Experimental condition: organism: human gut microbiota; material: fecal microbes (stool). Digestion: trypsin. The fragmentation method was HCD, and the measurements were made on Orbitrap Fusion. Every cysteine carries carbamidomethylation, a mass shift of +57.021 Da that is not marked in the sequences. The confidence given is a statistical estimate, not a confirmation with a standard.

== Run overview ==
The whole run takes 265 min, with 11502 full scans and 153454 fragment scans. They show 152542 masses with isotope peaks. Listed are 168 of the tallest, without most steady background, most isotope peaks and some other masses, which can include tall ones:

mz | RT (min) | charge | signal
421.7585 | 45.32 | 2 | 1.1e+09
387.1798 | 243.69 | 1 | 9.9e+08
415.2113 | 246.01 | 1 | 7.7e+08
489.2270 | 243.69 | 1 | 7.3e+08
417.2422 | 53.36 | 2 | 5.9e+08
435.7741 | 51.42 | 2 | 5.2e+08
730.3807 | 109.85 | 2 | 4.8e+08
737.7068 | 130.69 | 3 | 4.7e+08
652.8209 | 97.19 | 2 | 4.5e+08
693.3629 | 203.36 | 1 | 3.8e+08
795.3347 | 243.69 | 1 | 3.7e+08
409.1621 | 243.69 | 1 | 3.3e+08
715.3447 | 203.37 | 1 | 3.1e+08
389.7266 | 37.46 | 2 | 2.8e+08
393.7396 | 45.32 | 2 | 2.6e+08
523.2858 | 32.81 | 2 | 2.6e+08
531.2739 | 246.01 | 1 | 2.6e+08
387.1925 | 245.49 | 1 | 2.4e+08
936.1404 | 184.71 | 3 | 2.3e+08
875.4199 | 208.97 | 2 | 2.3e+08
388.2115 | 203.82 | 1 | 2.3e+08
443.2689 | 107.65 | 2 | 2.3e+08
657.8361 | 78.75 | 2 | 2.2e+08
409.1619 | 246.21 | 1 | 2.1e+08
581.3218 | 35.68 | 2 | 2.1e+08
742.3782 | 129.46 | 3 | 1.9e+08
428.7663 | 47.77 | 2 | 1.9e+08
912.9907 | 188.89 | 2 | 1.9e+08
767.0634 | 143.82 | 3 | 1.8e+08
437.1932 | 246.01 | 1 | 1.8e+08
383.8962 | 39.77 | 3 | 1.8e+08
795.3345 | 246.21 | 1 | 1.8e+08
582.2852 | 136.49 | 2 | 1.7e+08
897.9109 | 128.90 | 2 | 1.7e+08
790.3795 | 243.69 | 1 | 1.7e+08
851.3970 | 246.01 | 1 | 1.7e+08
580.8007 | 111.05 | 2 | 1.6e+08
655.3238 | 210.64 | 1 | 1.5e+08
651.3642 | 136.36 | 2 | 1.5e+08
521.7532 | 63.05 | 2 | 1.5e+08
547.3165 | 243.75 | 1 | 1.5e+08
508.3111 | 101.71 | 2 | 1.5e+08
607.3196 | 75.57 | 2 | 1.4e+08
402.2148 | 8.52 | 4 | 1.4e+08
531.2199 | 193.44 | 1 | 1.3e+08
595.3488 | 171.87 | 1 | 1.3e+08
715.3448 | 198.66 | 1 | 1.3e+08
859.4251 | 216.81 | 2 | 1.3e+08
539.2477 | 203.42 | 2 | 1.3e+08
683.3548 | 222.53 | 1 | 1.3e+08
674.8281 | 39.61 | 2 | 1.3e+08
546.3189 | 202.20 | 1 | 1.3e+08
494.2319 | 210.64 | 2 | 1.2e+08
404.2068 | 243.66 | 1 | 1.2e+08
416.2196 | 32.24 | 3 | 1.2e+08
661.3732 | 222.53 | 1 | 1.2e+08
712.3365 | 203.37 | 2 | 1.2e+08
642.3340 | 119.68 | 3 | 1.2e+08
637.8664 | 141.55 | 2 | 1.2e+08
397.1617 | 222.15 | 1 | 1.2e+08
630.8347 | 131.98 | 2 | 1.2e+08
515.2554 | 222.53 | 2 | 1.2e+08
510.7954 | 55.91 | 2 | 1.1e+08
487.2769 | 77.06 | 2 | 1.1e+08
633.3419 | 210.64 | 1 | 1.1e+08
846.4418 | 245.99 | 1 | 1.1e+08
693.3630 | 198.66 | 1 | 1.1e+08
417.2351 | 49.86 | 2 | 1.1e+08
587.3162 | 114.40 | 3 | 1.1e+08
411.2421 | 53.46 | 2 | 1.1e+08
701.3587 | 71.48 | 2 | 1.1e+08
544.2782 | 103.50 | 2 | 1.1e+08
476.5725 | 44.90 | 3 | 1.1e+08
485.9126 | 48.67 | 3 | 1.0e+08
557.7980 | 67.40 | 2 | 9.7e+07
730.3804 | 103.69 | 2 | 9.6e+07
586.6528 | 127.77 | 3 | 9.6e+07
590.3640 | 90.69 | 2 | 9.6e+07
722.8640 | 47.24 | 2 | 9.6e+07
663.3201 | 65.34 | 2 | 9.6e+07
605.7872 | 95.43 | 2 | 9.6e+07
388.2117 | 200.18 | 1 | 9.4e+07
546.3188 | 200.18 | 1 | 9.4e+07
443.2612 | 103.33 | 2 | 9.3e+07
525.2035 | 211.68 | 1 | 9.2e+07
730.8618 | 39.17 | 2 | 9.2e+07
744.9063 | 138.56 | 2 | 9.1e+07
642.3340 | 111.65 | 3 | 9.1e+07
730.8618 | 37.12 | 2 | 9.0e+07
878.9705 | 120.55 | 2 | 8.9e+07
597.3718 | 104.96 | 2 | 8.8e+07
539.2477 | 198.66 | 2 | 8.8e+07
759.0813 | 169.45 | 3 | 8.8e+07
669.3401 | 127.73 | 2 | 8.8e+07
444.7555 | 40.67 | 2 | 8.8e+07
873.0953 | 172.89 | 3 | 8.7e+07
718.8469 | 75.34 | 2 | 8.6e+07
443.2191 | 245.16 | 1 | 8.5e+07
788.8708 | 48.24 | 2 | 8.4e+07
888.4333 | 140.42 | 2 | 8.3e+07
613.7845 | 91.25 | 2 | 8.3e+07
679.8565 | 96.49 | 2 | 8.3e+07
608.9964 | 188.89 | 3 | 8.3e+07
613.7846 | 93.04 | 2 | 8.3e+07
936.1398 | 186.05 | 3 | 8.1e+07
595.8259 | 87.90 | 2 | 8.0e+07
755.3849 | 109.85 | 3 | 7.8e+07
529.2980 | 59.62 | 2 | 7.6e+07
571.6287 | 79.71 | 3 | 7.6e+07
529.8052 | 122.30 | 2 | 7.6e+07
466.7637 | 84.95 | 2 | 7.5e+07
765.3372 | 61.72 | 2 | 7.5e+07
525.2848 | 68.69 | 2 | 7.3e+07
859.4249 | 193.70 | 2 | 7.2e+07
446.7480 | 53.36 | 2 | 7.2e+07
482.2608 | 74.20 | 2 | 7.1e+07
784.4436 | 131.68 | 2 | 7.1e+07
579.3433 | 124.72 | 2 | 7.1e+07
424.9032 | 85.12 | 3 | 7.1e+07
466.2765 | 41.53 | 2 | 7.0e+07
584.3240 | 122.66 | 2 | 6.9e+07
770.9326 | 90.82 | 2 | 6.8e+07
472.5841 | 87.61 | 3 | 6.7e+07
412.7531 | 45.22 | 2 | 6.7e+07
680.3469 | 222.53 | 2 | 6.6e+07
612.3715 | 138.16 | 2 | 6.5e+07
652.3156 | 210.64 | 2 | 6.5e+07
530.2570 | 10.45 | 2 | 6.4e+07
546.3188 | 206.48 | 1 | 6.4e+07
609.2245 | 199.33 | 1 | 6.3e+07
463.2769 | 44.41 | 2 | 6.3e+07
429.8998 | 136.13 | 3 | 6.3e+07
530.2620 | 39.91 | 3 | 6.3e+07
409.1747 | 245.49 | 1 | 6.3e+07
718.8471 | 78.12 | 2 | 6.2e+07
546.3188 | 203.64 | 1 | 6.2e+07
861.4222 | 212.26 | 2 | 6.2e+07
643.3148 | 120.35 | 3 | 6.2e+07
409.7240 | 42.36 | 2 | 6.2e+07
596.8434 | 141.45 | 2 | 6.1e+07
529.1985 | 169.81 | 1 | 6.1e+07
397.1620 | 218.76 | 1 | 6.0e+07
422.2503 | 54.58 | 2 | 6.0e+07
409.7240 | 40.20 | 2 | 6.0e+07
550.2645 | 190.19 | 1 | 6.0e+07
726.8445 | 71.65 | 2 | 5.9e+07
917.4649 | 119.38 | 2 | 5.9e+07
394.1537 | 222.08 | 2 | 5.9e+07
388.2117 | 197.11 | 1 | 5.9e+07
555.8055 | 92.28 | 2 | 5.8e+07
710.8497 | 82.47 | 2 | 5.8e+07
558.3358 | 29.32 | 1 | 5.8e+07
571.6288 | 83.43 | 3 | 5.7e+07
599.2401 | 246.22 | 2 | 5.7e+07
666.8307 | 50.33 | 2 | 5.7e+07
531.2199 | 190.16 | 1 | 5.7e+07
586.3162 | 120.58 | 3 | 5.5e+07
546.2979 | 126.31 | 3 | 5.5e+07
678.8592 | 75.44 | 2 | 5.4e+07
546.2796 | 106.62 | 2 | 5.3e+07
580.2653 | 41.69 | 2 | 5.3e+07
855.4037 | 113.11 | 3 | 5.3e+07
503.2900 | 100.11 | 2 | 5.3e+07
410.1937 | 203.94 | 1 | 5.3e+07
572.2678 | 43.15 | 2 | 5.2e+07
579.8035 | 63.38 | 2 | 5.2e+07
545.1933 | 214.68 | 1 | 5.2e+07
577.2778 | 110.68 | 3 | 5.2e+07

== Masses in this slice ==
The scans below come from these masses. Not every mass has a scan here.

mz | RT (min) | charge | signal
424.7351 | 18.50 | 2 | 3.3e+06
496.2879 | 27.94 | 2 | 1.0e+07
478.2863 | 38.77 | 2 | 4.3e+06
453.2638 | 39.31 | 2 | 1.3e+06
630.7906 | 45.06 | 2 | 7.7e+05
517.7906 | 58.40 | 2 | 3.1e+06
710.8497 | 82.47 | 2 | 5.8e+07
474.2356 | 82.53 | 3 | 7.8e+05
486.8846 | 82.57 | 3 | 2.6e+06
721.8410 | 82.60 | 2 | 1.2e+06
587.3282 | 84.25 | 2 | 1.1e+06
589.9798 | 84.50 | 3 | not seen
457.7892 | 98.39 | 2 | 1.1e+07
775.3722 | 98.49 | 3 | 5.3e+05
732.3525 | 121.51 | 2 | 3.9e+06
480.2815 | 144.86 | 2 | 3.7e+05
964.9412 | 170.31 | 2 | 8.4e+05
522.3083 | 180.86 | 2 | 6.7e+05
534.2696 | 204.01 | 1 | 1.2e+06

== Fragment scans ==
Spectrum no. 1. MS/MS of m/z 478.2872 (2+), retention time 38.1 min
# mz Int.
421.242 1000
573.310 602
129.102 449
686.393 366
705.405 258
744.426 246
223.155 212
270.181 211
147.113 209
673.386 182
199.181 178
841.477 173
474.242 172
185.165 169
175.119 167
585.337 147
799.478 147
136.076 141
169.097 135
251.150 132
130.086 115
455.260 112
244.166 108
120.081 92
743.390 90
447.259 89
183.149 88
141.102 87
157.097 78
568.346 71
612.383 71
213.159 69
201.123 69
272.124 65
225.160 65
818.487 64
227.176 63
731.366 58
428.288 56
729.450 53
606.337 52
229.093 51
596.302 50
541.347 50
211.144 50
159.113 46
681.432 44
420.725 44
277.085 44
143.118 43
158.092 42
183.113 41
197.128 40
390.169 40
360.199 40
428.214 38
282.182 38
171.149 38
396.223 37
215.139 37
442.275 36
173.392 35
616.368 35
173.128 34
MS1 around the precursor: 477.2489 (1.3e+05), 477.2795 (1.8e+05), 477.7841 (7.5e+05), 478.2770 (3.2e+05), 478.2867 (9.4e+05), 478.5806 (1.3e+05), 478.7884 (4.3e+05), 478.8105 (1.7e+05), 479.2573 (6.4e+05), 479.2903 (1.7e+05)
Assignment: GVLIVNNAR
Match probability: 45%
Close rivals: GVIIVNNAR - 45%
The sequence fits with Ile and with Leu.
What each peak is for the first candidate:
- 129.102: a2
- 157.097: b2
- 158.092: y1-NH3
- 175.119: y1
- 270.181: b3
- 360.199: y3
- 474.242: y4
- 573.310: y5
- 686.393: y6
- 799.478: y7
Probable second peptide in the scan: IPAVQEAVK, charge 2, m/z 477.78; its peaks: y1 147.113, b2 211.144, b3 282.182, y6 673.386, y7 744.426, y8 841.477

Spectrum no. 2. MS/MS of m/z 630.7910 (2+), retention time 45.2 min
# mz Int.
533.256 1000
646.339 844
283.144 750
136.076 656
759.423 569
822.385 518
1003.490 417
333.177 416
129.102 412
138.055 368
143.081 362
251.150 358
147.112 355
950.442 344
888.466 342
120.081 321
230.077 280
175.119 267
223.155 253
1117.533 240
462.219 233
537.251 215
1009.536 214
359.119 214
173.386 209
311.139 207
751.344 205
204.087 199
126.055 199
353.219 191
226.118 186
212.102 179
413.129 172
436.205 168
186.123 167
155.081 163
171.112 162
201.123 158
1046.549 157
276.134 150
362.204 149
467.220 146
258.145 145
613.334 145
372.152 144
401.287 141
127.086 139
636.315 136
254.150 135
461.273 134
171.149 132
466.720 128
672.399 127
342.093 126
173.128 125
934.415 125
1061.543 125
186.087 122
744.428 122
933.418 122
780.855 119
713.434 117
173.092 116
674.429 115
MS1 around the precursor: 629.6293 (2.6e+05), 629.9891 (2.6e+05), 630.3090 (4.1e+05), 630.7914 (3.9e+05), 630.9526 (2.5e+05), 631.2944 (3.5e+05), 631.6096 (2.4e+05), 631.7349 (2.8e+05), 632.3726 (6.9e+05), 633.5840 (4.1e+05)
Assignment: YFQADVTSSDK
Match probability: 99%
Close rivals: n/a
What each peak is:
- 120.081: Imm-F
- 129.102: y1-H2O
- 136.076: Imm-Y
- 147.112: y1
- 283.144: a2
- 311.139: b2
- 436.205: y4
- 466.720: y9-H2O++
- 467.220: y9-H2O++ iso1
- 537.251: y5
- 636.315: y6
- 751.344: y7
- 822.385: y8
- 933.418: y9-NH3
- 934.415: y9-NH3 iso1
- 950.442: y9

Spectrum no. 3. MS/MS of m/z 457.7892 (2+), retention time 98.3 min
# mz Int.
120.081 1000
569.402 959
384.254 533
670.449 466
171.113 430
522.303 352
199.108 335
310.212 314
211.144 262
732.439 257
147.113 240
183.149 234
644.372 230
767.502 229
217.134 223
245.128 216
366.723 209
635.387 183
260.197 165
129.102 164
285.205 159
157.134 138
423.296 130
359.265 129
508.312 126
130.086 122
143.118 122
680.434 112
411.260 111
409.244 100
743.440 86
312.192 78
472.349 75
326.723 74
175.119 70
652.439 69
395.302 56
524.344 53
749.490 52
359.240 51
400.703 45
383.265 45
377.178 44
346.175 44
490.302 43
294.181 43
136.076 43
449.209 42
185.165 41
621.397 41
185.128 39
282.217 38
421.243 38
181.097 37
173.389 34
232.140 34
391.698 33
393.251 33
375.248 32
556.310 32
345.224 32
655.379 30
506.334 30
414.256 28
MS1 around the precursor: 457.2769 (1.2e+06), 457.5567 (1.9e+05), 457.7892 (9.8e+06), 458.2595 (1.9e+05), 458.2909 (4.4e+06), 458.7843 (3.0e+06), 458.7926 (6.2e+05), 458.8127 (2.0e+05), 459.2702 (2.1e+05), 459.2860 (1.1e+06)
Assignment: FPTPLVIK
Match probability: 99%
Close rivals: n/a
What each peak is:
- 120.081: Imm-F
- 129.102: y1-H2O
- 130.086: y1-NH3
- 147.113: y1
- 171.113: internal PT-CO
- 181.097: internal PT-H2O
- 183.149: internal PL-CO
- 199.108: internal PT
- 211.144: internal PL
- 217.134: a2
- 245.128: b2
- 260.197: y2
- 285.205: y5++
- 294.181: internal TPL-H2O
- 310.212: internal PLV
- 312.192: internal TPL
- 326.723: y6-H2O++
- 346.175: b3
- 359.265: y3
- 375.248: y7-H2O++
- 384.254: y7++
- 409.244: internal PTPL
- 411.260: internal TPLV
- 423.296: internal PLVI
- 472.349: y4
- 508.312: internal PTPLV
- 556.310: b5
- 569.402: y5
- 621.397: internal PTPLVI
- 652.439: y6-H2O
- 655.379: b6
- 670.449: y6
- 749.490: y7-H2O
- 767.502: y7

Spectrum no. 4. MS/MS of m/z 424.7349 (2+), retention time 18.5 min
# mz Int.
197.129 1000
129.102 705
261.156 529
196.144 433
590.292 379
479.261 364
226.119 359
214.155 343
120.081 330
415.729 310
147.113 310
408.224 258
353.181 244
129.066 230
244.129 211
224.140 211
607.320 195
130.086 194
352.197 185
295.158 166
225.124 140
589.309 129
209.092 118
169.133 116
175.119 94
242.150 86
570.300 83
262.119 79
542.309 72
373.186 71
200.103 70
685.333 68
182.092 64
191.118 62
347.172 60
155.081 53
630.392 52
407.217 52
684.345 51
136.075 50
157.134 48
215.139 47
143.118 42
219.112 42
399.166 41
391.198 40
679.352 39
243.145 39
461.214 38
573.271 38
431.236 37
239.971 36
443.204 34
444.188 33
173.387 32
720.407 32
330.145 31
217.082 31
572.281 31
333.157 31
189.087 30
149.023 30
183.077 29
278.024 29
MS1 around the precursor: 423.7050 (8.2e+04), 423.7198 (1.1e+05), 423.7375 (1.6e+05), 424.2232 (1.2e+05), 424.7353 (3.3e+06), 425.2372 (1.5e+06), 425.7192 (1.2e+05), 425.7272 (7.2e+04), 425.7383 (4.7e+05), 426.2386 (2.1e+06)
Assignment: QIQAFNK
Match probability: 99%
Close rivals: n/a
What each peak is:
- 120.081: Imm-F
- 129.102: y1-H2O
- 130.086: y1-NH3
- 147.113: y1
- 191.118: internal AF-CO
- 200.103: internal QA
- 214.155: a2
- 219.112: internal AF
- 224.140: b2-H2O
- 225.124: b2-NH3
- 242.150: b2
- 243.145: y2-H2O
- 244.129: y2-NH3
- 261.156: y2
- 262.119: internal FN
- 333.157: internal AFN
- 347.172: internal QAF
- 352.197: b3-H2O
- 353.181: b3-NH3
- 391.198: y3-NH3
- 408.224: y3
- 415.729: parent-H2O++
- 461.214: internal QAFN
- 479.261: y4
- 570.300: b5-H2O
- 590.292: y5-NH3
- 607.320: y5
- 684.345: b6-H2O
- 685.333: b6-NH3
- 720.407: y6

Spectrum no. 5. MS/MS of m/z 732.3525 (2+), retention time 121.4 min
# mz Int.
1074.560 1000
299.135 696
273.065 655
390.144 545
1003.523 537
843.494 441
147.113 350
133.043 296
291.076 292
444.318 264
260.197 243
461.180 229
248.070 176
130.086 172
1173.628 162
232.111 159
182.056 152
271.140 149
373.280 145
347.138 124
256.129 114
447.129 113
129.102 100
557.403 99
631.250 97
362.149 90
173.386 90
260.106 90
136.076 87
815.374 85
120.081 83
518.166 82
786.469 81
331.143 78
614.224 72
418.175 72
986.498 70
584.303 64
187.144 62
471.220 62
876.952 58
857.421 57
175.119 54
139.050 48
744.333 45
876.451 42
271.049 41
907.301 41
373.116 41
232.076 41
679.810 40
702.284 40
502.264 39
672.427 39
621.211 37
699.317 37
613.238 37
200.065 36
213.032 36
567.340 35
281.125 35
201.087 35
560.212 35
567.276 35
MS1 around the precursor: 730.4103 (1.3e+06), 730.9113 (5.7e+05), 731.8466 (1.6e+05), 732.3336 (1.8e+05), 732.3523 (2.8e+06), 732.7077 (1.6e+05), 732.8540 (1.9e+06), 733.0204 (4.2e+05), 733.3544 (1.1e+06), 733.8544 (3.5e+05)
Assignment: (carb)-SCVACGNDIALIK
Match probability: 90%
Close rivals: n/a
What each peak is:
- 129.102: y1-H2O
- 130.086: y1-NH3
- 133.043: Imm-C(cam)
- 147.113: y1
- 232.076: internal AC
- 232.111: internal CV-CO
- 260.106: internal CV
- 260.197: y2
- 273.065: b2-H2O
- 291.076: b2
- 331.143: internal CVA
- 362.149: a3
- 373.280: y3
- 390.144: b3
- 444.318: y4
- 447.129: internal CGND
- 461.180: b4
- 502.264: y9++
- 557.403: y5
- 621.211: b5
- 672.427: y6
- 786.469: y7
- 843.494: y8
- 907.301: b8
- 986.498: y9-NH3
- 1003.523: y9
- 1074.560: y10
- 1173.628: y11

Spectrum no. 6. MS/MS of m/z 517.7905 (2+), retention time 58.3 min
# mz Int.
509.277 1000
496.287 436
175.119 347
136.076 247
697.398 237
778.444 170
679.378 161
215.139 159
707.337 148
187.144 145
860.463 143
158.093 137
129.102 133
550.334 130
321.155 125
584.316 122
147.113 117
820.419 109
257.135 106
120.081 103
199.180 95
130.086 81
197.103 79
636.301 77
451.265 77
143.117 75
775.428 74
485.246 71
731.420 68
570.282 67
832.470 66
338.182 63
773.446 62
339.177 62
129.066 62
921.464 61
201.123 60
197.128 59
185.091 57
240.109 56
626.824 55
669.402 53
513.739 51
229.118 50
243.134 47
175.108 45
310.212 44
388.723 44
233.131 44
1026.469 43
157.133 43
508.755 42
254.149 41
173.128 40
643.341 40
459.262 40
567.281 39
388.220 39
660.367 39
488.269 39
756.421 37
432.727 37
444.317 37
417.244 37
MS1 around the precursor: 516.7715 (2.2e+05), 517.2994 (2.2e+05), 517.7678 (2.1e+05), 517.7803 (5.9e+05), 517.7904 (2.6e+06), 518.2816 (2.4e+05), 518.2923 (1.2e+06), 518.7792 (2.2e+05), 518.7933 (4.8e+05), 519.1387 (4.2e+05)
Assignment: (carb)-GRVEVLYR
Match probability: 85%
Close rivals: n/a
What each peak is:
- 136.076: Imm-Y
- 158.093: y1-NH3
- 175.119: y1
- 201.123: internal VE-CO
- 229.118: internal VE
- 240.109: b2-NH3
- 257.135: b2
- 321.155: y2-NH3
- 338.182: y2
- 339.177: b3-NH3
- 451.265: y3
- 459.262: y7-NH3++
- 485.246: b4
- 509.277: parent-NH3++
- 550.334: y4
- 584.316: b5
- 669.402: a6
- 679.378: y5
- 697.398: b6
- 778.444: y6
- 832.470: a7
- 860.463: b7

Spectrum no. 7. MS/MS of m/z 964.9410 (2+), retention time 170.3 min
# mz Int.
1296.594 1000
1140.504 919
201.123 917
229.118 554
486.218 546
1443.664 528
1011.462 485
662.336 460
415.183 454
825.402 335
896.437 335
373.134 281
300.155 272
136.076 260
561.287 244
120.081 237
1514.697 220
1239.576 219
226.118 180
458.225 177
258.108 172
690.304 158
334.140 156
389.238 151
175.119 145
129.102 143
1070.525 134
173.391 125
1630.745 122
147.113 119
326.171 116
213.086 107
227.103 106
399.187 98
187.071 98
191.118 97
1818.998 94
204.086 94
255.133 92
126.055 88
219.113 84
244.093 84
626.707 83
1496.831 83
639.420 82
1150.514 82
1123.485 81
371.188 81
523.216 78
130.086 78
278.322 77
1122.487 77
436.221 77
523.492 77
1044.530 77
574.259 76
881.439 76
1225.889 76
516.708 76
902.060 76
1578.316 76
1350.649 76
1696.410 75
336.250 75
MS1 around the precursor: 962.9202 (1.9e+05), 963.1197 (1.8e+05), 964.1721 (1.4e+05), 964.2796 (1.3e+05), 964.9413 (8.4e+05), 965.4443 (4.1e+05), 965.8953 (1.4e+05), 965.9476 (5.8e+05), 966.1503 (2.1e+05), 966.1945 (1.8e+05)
Assignment: DIADAFGVEDAYTGDLEK
Match probability: 99%
Close rivals: n/a
What each peak is:
- 120.081: Imm-F
- 129.102: y1-H2O
- 130.086: y1-NH3
- 136.076: Imm-Y
- 147.113: y1
- 187.071: internal AD
- 191.118: internal AF-CO
- 201.123: a2
- 219.113: internal AF
- 229.118: b2
- 258.108: internal ADA
- 300.155: b3
- 334.140: internal DAF
- 389.238: y3
- 415.183: b4
- 458.225: a5
- 486.218: b5
- 561.287: y5
- 662.336: y6
- 690.304: b7
- 825.402: y7
- 896.437: y8
- 1011.462: y9
- 1122.487: y10-H2O
- 1123.485: y10-NH3
- 1140.504: y10
- 1239.576: y11
- 1296.594: y12
- 1443.664: y13
- 1514.697: y14

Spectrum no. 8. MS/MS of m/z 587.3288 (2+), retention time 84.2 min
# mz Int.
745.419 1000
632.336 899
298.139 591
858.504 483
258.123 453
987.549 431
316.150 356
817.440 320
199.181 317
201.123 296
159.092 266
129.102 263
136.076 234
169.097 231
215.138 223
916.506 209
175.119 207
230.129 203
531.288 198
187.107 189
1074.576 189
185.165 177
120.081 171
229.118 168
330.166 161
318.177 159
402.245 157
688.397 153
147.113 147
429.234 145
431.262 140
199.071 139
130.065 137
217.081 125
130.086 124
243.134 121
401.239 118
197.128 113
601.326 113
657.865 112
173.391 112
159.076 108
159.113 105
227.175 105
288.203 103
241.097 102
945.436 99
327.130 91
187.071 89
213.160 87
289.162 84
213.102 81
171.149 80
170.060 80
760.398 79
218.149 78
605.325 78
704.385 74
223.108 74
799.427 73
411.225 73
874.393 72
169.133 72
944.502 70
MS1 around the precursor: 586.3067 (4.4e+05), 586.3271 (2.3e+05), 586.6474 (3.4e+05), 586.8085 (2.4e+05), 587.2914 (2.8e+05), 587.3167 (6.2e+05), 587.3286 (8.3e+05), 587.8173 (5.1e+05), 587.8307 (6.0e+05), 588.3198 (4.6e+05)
Assignment: VSEIITELNR
Match probability: 99%
Close rivals: n/a
What each peak is:
- 159.113: a2
- 169.097: b2-H2O
- 175.119: y1
- 187.107: b2
- 197.128: internal IT-H2O
- 199.071: internal SE-H2O
- 199.181: internal II-CO
- 215.138: internal IT
- 217.081: internal SE
- 227.175: internal II
- 243.134: internal EI
- 289.162: y2
- 298.139: b3-H2O
- 316.150: b3
- 330.166: internal SEI
- 401.239: a4
- 402.245: y3
- 411.225: b4-H2O
- 429.234: b4
- 531.288: y4
- 632.336: y5
- 745.419: y6
- 858.504: y7
- 987.549: y8
- 1074.576: y9

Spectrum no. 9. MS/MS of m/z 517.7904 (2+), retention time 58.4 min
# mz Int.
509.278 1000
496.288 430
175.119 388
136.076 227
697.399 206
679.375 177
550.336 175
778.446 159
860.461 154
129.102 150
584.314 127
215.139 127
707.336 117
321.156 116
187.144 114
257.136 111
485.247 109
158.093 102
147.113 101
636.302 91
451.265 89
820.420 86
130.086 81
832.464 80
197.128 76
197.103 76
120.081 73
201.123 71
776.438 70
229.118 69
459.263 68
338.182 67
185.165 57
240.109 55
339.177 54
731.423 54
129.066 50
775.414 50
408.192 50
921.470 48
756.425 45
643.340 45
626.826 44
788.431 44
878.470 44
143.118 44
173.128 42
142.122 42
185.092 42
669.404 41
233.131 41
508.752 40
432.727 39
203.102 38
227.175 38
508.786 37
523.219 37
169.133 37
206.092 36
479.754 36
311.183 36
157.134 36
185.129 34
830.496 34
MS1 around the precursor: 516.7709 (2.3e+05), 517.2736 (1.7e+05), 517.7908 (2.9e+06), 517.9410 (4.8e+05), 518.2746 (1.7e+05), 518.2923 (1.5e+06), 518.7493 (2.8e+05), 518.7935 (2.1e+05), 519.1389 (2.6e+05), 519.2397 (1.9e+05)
Same precursor as scan 6 and at about the same time. Shared peaks include scan 6's b6, b7, y1, y2, y3, y4, y5 and y6.
Assignment: (carb)-GRVEVLYR
Match probability: 80%
Close rivals: n/a
What each peak is:
- 136.076: Imm-Y
- 158.093: y1-NH3
- 175.119: y1
- 201.123: internal VE-CO
- 229.118: internal VE
- 240.109: b2-NH3
- 257.136: b2
- 321.156: y2-NH3
- 338.182: y2
- 339.177: b3-NH3
- 451.265: y3
- 459.263: y7-NH3++
- 485.247: b4
- 508.786: parent-H2O++
- 509.278: parent-NH3++
- 550.336: y4
- 584.314: b5
- 669.404: a6
- 679.375: y5
- 697.399: b6
- 778.446: y6
- 832.464: a7
- 860.461: b7

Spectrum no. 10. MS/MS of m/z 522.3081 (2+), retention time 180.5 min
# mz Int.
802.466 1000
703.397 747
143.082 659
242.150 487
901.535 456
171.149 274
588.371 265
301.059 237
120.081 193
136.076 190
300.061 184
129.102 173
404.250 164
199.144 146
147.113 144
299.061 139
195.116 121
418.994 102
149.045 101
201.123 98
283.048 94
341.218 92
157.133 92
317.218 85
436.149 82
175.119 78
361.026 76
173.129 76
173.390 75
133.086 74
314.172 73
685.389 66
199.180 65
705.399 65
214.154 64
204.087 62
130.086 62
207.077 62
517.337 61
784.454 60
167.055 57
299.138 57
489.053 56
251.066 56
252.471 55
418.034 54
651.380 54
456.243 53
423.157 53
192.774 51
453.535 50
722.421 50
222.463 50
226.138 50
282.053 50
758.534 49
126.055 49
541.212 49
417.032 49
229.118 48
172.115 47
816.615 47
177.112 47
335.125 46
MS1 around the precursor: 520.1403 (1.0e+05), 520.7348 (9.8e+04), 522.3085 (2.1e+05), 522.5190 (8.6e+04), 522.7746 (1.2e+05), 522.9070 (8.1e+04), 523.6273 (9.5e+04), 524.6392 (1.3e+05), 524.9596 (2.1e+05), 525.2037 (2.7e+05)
Assignment: (carb)-VVVDALSGLK
Match probability: 85%
Close rivals: n/a
What each peak is:
- 129.102: y1-H2O
- 130.086: y1-NH3
- 143.082: b1
- 147.113: y1
- 171.149: internal VV-CO
- 173.129: internal LS-CO
- 199.144: internal VV
- 201.123: internal LS
- 214.154: a2
- 242.150: b2
- 314.172: internal VVD
- 317.218: y3
- 341.218: b3
- 404.250: y4
- 456.243: b4
- 517.337: y5
- 588.371: y6
- 685.389: y7-H2O
- 703.397: y7
- 784.454: y8-H2O
- 802.466: y8
- 901.535: y9

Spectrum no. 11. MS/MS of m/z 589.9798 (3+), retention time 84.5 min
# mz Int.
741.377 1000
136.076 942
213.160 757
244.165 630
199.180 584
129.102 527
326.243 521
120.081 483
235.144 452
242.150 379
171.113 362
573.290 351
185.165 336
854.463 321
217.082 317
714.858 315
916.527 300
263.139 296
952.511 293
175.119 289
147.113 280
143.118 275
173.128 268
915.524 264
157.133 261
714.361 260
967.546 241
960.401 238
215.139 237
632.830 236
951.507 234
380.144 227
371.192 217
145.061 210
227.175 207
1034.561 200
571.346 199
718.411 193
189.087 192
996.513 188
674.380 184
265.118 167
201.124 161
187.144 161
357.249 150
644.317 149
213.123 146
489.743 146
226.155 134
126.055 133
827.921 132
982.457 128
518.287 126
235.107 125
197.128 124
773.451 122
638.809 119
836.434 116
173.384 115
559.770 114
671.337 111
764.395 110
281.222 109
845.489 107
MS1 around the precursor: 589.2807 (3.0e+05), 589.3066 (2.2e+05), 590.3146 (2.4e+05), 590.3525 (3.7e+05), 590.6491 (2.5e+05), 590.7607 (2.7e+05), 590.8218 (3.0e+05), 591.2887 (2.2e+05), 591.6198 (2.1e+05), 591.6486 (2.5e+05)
Assignment: LGAVYTEGGFVEGVNKK
Match probability: 99%
Close rivals: n/a
What each peak is:
- 120.081: Imm-F
- 129.102: y1-H2O
- 136.076: Imm-Y
- 143.118: a2
- 147.113: y1
- 171.113: b2
- 242.150: b3
- 632.830: y12++
- 674.380: y6
- 714.361: y13++
- 714.858: y13++ iso1
- 773.451: y7
- 827.921: y16++
- 1034.561: y10

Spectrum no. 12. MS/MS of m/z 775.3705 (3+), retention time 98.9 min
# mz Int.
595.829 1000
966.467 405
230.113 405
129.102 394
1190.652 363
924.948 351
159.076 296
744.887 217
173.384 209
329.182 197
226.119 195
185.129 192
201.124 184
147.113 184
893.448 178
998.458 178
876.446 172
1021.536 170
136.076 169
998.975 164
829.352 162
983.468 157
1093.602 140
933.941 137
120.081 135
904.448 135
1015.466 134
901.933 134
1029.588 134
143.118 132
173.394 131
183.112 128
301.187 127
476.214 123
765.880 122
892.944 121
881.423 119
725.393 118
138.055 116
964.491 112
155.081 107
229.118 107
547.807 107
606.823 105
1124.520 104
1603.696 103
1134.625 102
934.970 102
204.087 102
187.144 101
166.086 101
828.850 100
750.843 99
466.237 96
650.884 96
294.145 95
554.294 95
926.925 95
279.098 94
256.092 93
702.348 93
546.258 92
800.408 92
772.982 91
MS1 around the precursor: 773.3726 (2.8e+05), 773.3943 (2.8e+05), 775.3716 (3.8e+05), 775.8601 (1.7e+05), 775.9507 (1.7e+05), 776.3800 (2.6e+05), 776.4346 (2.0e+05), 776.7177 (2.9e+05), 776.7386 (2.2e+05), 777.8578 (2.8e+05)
Assignment: TGAVM(ox)SYMNYGIKPDIVSM(diox)AK
Match probability: 35%
Close rivals: n/a
What each peak is:
- 129.102: y1-H2O
- 136.076: Imm-Y
- 147.113: y1
- 159.076: b2
- 201.124: y2-NH3
- 230.113: b3
- 301.187: a4
- 329.182: b4
- 476.214: b5
- 595.829: y11++
- 881.423: y15++
- 924.948: y16++
- 966.467: y17-CH4SO++
- 998.458: y17++
- 1190.652: y11

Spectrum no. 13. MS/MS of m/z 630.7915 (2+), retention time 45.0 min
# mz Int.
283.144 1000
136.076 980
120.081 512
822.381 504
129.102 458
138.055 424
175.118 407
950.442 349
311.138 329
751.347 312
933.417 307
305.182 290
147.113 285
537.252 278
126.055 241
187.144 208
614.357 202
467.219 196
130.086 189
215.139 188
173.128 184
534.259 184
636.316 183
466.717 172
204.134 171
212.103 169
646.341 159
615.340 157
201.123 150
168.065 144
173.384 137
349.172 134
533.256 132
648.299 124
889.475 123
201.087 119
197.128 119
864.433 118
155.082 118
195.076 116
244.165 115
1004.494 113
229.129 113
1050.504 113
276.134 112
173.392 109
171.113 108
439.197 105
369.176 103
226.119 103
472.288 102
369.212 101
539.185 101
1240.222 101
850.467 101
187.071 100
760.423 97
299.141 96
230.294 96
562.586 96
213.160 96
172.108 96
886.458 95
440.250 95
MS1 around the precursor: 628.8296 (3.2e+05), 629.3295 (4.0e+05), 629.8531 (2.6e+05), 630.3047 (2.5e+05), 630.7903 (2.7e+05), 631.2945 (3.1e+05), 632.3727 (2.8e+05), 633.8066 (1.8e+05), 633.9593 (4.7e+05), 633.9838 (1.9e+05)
Same precursor as scan 2 and at about the same time. The peaks in common include scan 2's b2, y1, y5, y6, y7, y8 and y9.
Assignment: YFQADVTSSDK
Match probability: 99%
Close rivals: n/a
What each peak is:
- 120.081: Imm-F
- 129.102: y1-H2O
- 130.086: y1-NH3
- 136.076: Imm-Y
- 147.113: y1
- 173.128: internal VT-CO
- 187.071: internal AD
- 201.123: internal VT
- 276.134: internal FQ
- 283.144: a2
- 311.138: b2
- 349.172: y3
- 439.197: b3
- 466.717: y9-H2O++
- 467.219: y9-H2O++ iso1
- 537.252: y5
- 636.316: y6
- 751.347: y7
- 822.381: y8
- 933.417: y9-NH3
- 950.442: y9

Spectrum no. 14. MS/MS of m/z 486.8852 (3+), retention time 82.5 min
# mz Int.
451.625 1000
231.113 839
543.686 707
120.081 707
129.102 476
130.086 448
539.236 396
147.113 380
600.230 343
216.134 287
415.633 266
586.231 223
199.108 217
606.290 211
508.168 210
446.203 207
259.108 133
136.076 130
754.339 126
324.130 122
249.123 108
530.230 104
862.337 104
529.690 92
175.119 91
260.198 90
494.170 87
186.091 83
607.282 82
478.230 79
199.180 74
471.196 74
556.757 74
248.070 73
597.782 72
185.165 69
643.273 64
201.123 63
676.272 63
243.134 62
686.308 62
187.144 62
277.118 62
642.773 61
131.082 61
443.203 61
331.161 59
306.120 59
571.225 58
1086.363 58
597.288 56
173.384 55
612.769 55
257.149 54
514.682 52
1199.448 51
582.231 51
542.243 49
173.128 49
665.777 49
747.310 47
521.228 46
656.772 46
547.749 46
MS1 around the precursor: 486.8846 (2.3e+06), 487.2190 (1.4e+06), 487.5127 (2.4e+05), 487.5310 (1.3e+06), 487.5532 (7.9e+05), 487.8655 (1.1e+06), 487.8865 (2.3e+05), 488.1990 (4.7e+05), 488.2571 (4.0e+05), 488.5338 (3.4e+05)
Assignment: SCVACGNDIALIK, carrying a calcium ion in place of two protons (+37.947 Da) at an undetermined site
Match probability: 90%
Close rivals: n/a
What each peak is:
- 129.102: y1-H2O
- 130.086: y1-NH3
- 147.113: y1
- 187.144: y3++
- 248.070: b2
- 260.198: y2
- 547.749: y10-H2O++
- 556.757: y10++
- 597.288: y11-H2O++
- 597.782: y11-NH3++
- 606.290: y11++
- 686.308: y12++
- 1086.363: b10
- 1199.448: b11

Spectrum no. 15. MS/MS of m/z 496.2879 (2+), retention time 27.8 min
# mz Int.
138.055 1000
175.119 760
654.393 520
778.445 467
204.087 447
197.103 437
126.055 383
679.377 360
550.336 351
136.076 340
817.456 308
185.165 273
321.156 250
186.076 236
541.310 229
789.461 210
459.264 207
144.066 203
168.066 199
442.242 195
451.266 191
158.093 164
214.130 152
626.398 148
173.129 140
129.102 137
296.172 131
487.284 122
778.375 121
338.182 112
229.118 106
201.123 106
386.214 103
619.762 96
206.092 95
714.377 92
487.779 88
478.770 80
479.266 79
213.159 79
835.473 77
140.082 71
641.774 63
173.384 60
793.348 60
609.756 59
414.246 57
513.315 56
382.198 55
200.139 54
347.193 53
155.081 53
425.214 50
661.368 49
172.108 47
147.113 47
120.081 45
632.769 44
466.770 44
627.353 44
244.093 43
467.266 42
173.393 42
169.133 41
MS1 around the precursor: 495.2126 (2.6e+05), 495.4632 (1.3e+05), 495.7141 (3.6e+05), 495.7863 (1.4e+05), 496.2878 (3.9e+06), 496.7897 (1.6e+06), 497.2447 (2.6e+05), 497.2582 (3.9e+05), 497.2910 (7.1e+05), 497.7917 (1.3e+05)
Relative to scan 6, the neutral mass is about 43.01 Da lighter. Recurring here: scan 6's y1, y2, y3, y4, y5 and y6. Moved by the same mass: that scan's b2 to 214.130, b4 to 442.242, b5 to 541.310, b6 to 654.393, b7 to 817.456.
Assignment: GRVEVLYR
Match probability: 99%
Close rivals: n/a
What each peak is:
- 136.076: Imm-Y
- 158.093: y1-NH3
- 175.119: y1
- 185.165: internal VL-CO
- 197.103: b2-NH3
- 201.123: internal VE-CO
- 213.159: internal VL
- 214.130: b2
- 229.118: internal VE
- 296.172: b3-NH3
- 321.156: y2-NH3
- 338.182: y2
- 414.246: a4
- 425.214: b4-NH3
- 442.242: b4
- 451.266: y3
- 459.264: y7-NH3++
- 487.284: parent-H2O++
- 487.779: parent-NH3++
- 513.315: a5
- 541.310: b5
- 550.336: y4
- 626.398: a6
- 654.393: b6
- 661.368: y5-H2O
- 679.377: y5
- 778.445: y6
- 789.461: a7
- 817.456: b7

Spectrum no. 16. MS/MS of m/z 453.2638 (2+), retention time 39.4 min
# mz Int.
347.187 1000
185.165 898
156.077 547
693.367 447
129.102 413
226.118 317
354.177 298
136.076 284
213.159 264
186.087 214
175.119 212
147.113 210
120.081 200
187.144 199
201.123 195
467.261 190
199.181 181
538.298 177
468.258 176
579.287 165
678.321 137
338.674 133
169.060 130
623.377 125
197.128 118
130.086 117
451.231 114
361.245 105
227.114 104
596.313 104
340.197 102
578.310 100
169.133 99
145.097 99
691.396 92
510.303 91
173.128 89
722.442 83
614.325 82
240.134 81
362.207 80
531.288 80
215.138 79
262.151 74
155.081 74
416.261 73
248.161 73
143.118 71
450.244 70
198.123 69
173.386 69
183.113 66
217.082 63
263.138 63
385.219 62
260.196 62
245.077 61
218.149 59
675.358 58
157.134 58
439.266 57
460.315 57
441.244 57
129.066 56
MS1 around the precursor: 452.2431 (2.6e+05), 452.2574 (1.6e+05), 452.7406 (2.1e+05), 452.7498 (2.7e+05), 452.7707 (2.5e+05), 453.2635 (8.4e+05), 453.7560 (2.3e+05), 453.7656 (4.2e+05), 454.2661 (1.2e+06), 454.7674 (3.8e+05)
Assignment: LVPQQLAH
Match probability: 95%
Close rivals: n/a
What each peak is:
- 156.077: y1
- 169.133: internal VP-CO
- 185.165: a2
- 197.128: internal VP
- 213.159: b2
- 226.118: y4-NH3++
- 227.114: y2
- 338.674: y6-NH3++
- 340.197: y3
- 347.187: y6++
- 354.177: internal PQQ
- 441.244: internal QQLA
- 450.244: y4-H2O
- 451.231: y4-NH3
- 467.261: internal PQQL
- 468.258: y4
- 538.298: internal PQQLA
- 579.287: y5-NH3
- 596.313: y5
- 693.367: y6

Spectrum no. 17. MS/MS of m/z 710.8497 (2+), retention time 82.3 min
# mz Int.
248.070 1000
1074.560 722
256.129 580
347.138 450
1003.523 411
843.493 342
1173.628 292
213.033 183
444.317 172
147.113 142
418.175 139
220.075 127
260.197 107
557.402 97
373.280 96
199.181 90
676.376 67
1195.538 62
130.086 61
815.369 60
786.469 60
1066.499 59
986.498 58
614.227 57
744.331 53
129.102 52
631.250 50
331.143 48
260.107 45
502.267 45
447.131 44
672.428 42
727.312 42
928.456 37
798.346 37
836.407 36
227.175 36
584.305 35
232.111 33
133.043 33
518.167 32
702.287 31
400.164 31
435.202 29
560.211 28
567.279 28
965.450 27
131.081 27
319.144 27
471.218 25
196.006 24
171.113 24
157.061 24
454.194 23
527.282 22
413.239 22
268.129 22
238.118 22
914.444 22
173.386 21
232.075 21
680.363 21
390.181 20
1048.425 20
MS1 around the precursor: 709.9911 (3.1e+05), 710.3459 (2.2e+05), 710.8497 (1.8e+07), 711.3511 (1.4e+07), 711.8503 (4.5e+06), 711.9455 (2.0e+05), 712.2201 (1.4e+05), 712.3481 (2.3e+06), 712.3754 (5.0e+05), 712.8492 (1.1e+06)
Relative to scan 14, this peptide measures about 37.95 Da lighter. Shared peaks include scan 14's b2, y1 and y2. Moved by the same mass: that scan's b10 to 1048.425.
Assignment: SCVACGNDIALIK
Match probability: 99%
Close rivals: n/a
What each peak is:
- 129.102: y1-H2O
- 130.086: y1-NH3
- 133.043: Imm-C(cam)
- 147.113: y1
- 171.113: internal VA
- 199.181: internal LI-CO
- 220.075: a2
- 227.175: internal LI
- 232.075: internal AC
- 232.111: internal CV-CO
- 248.070: b2
- 260.107: internal CV
- 260.197: y2
- 319.144: a3
- 331.143: internal CVA
- 347.138: b3
- 373.280: y3
- 390.181: a4
- 400.164: b4-H2O
- 413.239: internal DIAL
- 418.175: b4
- 444.317: y4
- 447.131: internal CGND
- 502.267: y9++
- 557.402: y5
- 672.428: y6
- 786.469: y7
- 843.493: y8
- 986.498: y9-NH3
- 1003.523: y9
- 1048.425: b10
- 1074.560: y10
- 1173.628: y11

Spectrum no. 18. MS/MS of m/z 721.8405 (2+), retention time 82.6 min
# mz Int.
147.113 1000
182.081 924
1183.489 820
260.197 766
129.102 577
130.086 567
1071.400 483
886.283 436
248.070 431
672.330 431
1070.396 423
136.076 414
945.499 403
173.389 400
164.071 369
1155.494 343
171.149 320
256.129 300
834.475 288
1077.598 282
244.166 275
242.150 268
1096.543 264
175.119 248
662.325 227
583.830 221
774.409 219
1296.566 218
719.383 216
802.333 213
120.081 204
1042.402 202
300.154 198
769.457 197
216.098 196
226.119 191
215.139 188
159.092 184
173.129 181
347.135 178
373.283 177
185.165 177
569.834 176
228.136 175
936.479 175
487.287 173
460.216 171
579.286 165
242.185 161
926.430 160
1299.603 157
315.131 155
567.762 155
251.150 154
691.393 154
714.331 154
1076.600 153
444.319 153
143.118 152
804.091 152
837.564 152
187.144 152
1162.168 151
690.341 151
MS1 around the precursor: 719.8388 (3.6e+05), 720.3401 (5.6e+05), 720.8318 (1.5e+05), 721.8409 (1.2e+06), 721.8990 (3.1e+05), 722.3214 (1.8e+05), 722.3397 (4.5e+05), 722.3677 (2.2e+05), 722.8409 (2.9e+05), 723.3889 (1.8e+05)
Against scan 17, the neutral mass is about 21.98 Da heavier. The peaks in common include scan 17's b2, b3, y1, y2, y3 and y4. Moved by the same mass: that scan's b10 to 1070.396, y10 to 1096.543.
Assignment: SCVACGNDIALIK + a sodium ion in place of a proton (+21.982 Da) (site open)
Match probability: 90%
Close rivals: n/a
What each peak is:
- 129.102: y1-H2O
- 130.086: y1-NH3
- 147.113: y1
- 242.185: y2-H2O
- 248.070: b2
- 260.197: y2
- 347.135: b3
- 373.283: y3
- 444.319: y4
- 886.283: b8
- 1042.402: a10
- 1070.396: b10
- 1071.400: b10 iso1
- 1096.543: y10
- 1155.494: a11
- 1183.489: b11
- 1296.566: b12

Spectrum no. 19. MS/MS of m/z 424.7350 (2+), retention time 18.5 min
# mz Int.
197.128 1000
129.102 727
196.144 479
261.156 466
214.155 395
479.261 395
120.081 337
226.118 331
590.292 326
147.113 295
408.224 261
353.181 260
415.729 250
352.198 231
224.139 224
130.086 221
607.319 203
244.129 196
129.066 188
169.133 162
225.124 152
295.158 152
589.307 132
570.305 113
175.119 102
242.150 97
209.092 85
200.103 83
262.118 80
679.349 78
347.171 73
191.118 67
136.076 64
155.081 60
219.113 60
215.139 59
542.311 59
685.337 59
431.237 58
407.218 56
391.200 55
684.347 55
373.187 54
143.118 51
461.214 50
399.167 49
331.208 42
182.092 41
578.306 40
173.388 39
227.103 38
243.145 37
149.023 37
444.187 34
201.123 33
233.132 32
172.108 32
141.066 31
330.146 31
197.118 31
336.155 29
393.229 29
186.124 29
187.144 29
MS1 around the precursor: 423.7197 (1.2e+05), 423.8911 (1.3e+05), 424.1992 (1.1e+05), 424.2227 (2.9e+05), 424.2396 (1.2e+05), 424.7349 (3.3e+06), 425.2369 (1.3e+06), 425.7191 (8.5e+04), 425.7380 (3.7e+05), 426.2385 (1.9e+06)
The same precursor as scan 4 and at about the same time. The peaks in common include scan 4's b2, y1, y2, y3, y4 and y5.
Assignment: QIQAFNK
Match probability: 99%
Close rivals: n/a
What each peak is:
- 120.081: Imm-F
- 129.102: y1-H2O
- 130.086: y1-NH3
- 147.113: y1
- 172.108: internal QA-CO
- 191.118: internal AF-CO
- 200.103: internal QA
- 214.155: a2
- 219.113: internal AF
- 224.139: b2-H2O
- 225.124: b2-NH3
- 242.150: b2
- 243.145: y2-H2O
- 244.129: y2-NH3
- 261.156: y2
- 262.118: internal FN
- 347.171: internal QAF
- 352.198: b3-H2O
- 353.181: b3-NH3
- 391.200: y3-NH3
- 408.224: y3
- 415.729: parent-H2O++
- 461.214: internal QAFN
- 479.261: y4
- 570.305: b5-H2O
- 590.292: y5-NH3
- 607.319: y5
- 684.347: b6-H2O

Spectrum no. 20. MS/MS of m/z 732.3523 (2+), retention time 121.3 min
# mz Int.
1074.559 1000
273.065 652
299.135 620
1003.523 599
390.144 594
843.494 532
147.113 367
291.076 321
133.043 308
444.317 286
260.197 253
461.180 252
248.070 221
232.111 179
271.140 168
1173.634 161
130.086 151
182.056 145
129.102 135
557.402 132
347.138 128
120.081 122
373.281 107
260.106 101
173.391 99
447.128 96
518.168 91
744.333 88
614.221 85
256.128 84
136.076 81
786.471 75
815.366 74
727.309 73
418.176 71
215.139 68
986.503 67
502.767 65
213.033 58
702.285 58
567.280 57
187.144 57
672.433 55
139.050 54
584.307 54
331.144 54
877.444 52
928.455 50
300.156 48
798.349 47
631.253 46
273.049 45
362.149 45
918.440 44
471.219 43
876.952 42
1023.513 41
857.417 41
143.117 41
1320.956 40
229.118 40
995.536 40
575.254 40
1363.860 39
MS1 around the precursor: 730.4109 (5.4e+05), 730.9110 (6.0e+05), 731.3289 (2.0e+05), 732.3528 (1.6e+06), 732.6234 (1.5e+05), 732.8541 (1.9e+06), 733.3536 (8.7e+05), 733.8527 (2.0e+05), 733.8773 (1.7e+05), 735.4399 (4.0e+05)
The same precursor as scan 5 and at about the same time. Shared peaks include scan 5's y4, y5, y6, y7, y8, y9, y10 and y11.
Assignment: (carb)-SCVACGNDIALIK
Match probability: 90%
Close rivals: n/a
What each peak is:
- 129.102: y1-H2O
- 130.086: y1-NH3
- 133.043: Imm-C(cam)
- 147.113: y1
- 229.118: internal DI
- 232.111: internal CV-CO
- 260.106: internal CV
- 260.197: y2
- 273.065: b2-H2O
- 291.076: b2
- 300.156: internal DIA
- 331.144: internal CVA
- 362.149: a3
- 373.281: y3
- 390.144: b3
- 444.317: y4
- 447.128: internal CGND
- 461.180: b4
- 557.402: y5
- 672.433: y6
- 786.471: y7
- 843.494: y8
- 986.503: y9-NH3
- 1003.523: y9
- 1074.559: y10
- 1173.634: y11

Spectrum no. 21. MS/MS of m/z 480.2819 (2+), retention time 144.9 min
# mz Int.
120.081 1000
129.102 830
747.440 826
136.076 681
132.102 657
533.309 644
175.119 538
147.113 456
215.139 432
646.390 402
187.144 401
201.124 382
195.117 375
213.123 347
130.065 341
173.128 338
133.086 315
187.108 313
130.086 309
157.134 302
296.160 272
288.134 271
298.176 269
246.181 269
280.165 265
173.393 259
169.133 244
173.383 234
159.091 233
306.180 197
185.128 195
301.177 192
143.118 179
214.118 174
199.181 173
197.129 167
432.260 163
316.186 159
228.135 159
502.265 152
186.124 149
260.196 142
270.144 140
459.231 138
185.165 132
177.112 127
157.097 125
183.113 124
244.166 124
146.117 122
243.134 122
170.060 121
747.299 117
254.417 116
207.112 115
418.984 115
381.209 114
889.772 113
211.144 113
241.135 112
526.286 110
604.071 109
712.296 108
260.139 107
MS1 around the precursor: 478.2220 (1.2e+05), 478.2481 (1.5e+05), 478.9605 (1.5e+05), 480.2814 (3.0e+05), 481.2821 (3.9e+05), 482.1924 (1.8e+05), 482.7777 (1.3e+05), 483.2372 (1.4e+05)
Assignment: (ac)-AVTITWVK
Match probability: 99%
Close rivals: n/a
What each peak is:
- 129.102: y1-H2O
- 130.086: y1-NH3
- 147.113: y1
- 159.091: Imm-W
- 185.128: a2
- 213.123: b2
- 246.181: y2
- 296.160: b3-H2O
- 298.176: internal TIT-H2O
- 316.186: internal TIT
- 432.260: y3
- 502.265: internal TITW
- 533.309: y4
- 646.390: y5
- 747.440: y6

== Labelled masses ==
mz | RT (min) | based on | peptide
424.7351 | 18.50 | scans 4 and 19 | QIQAFNK
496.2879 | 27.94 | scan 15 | GRVEVLYR
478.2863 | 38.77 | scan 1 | GVLIVNNAR (I or L uncertain)
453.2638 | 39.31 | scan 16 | LVPQQLAH
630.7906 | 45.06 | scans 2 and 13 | YFQADVTSSDK
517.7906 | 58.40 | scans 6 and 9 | (carb)-GRVEVLYR
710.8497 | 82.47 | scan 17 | SCVACGNDIALIK
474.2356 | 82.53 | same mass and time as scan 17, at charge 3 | SCVACGNDIALIK
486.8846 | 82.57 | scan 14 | SCVACGNDIALIK with a calcium ion in place of two protons (+37.947 Da) (unlocalised)
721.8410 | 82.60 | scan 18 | SCVACGNDIALIK, carrying a sodium ion in place of a proton (+21.982 Da) at an undetermined site
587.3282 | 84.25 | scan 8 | VSEIITELNR
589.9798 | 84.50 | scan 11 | LGAVYTEGGFVEGVNKK
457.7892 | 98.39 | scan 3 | FPTPLVIK
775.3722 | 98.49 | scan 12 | TGAVM(ox)SYMNYGIKPDIVSM(diox)AK (only a guess)
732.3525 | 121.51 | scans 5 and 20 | (carb)-SCVACGNDIALIK
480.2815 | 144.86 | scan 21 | (ac)-AVTITWVK
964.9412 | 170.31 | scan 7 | DIADAFGVEDAYTGDLEK
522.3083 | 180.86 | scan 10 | (carb)-VVVDALSGLK
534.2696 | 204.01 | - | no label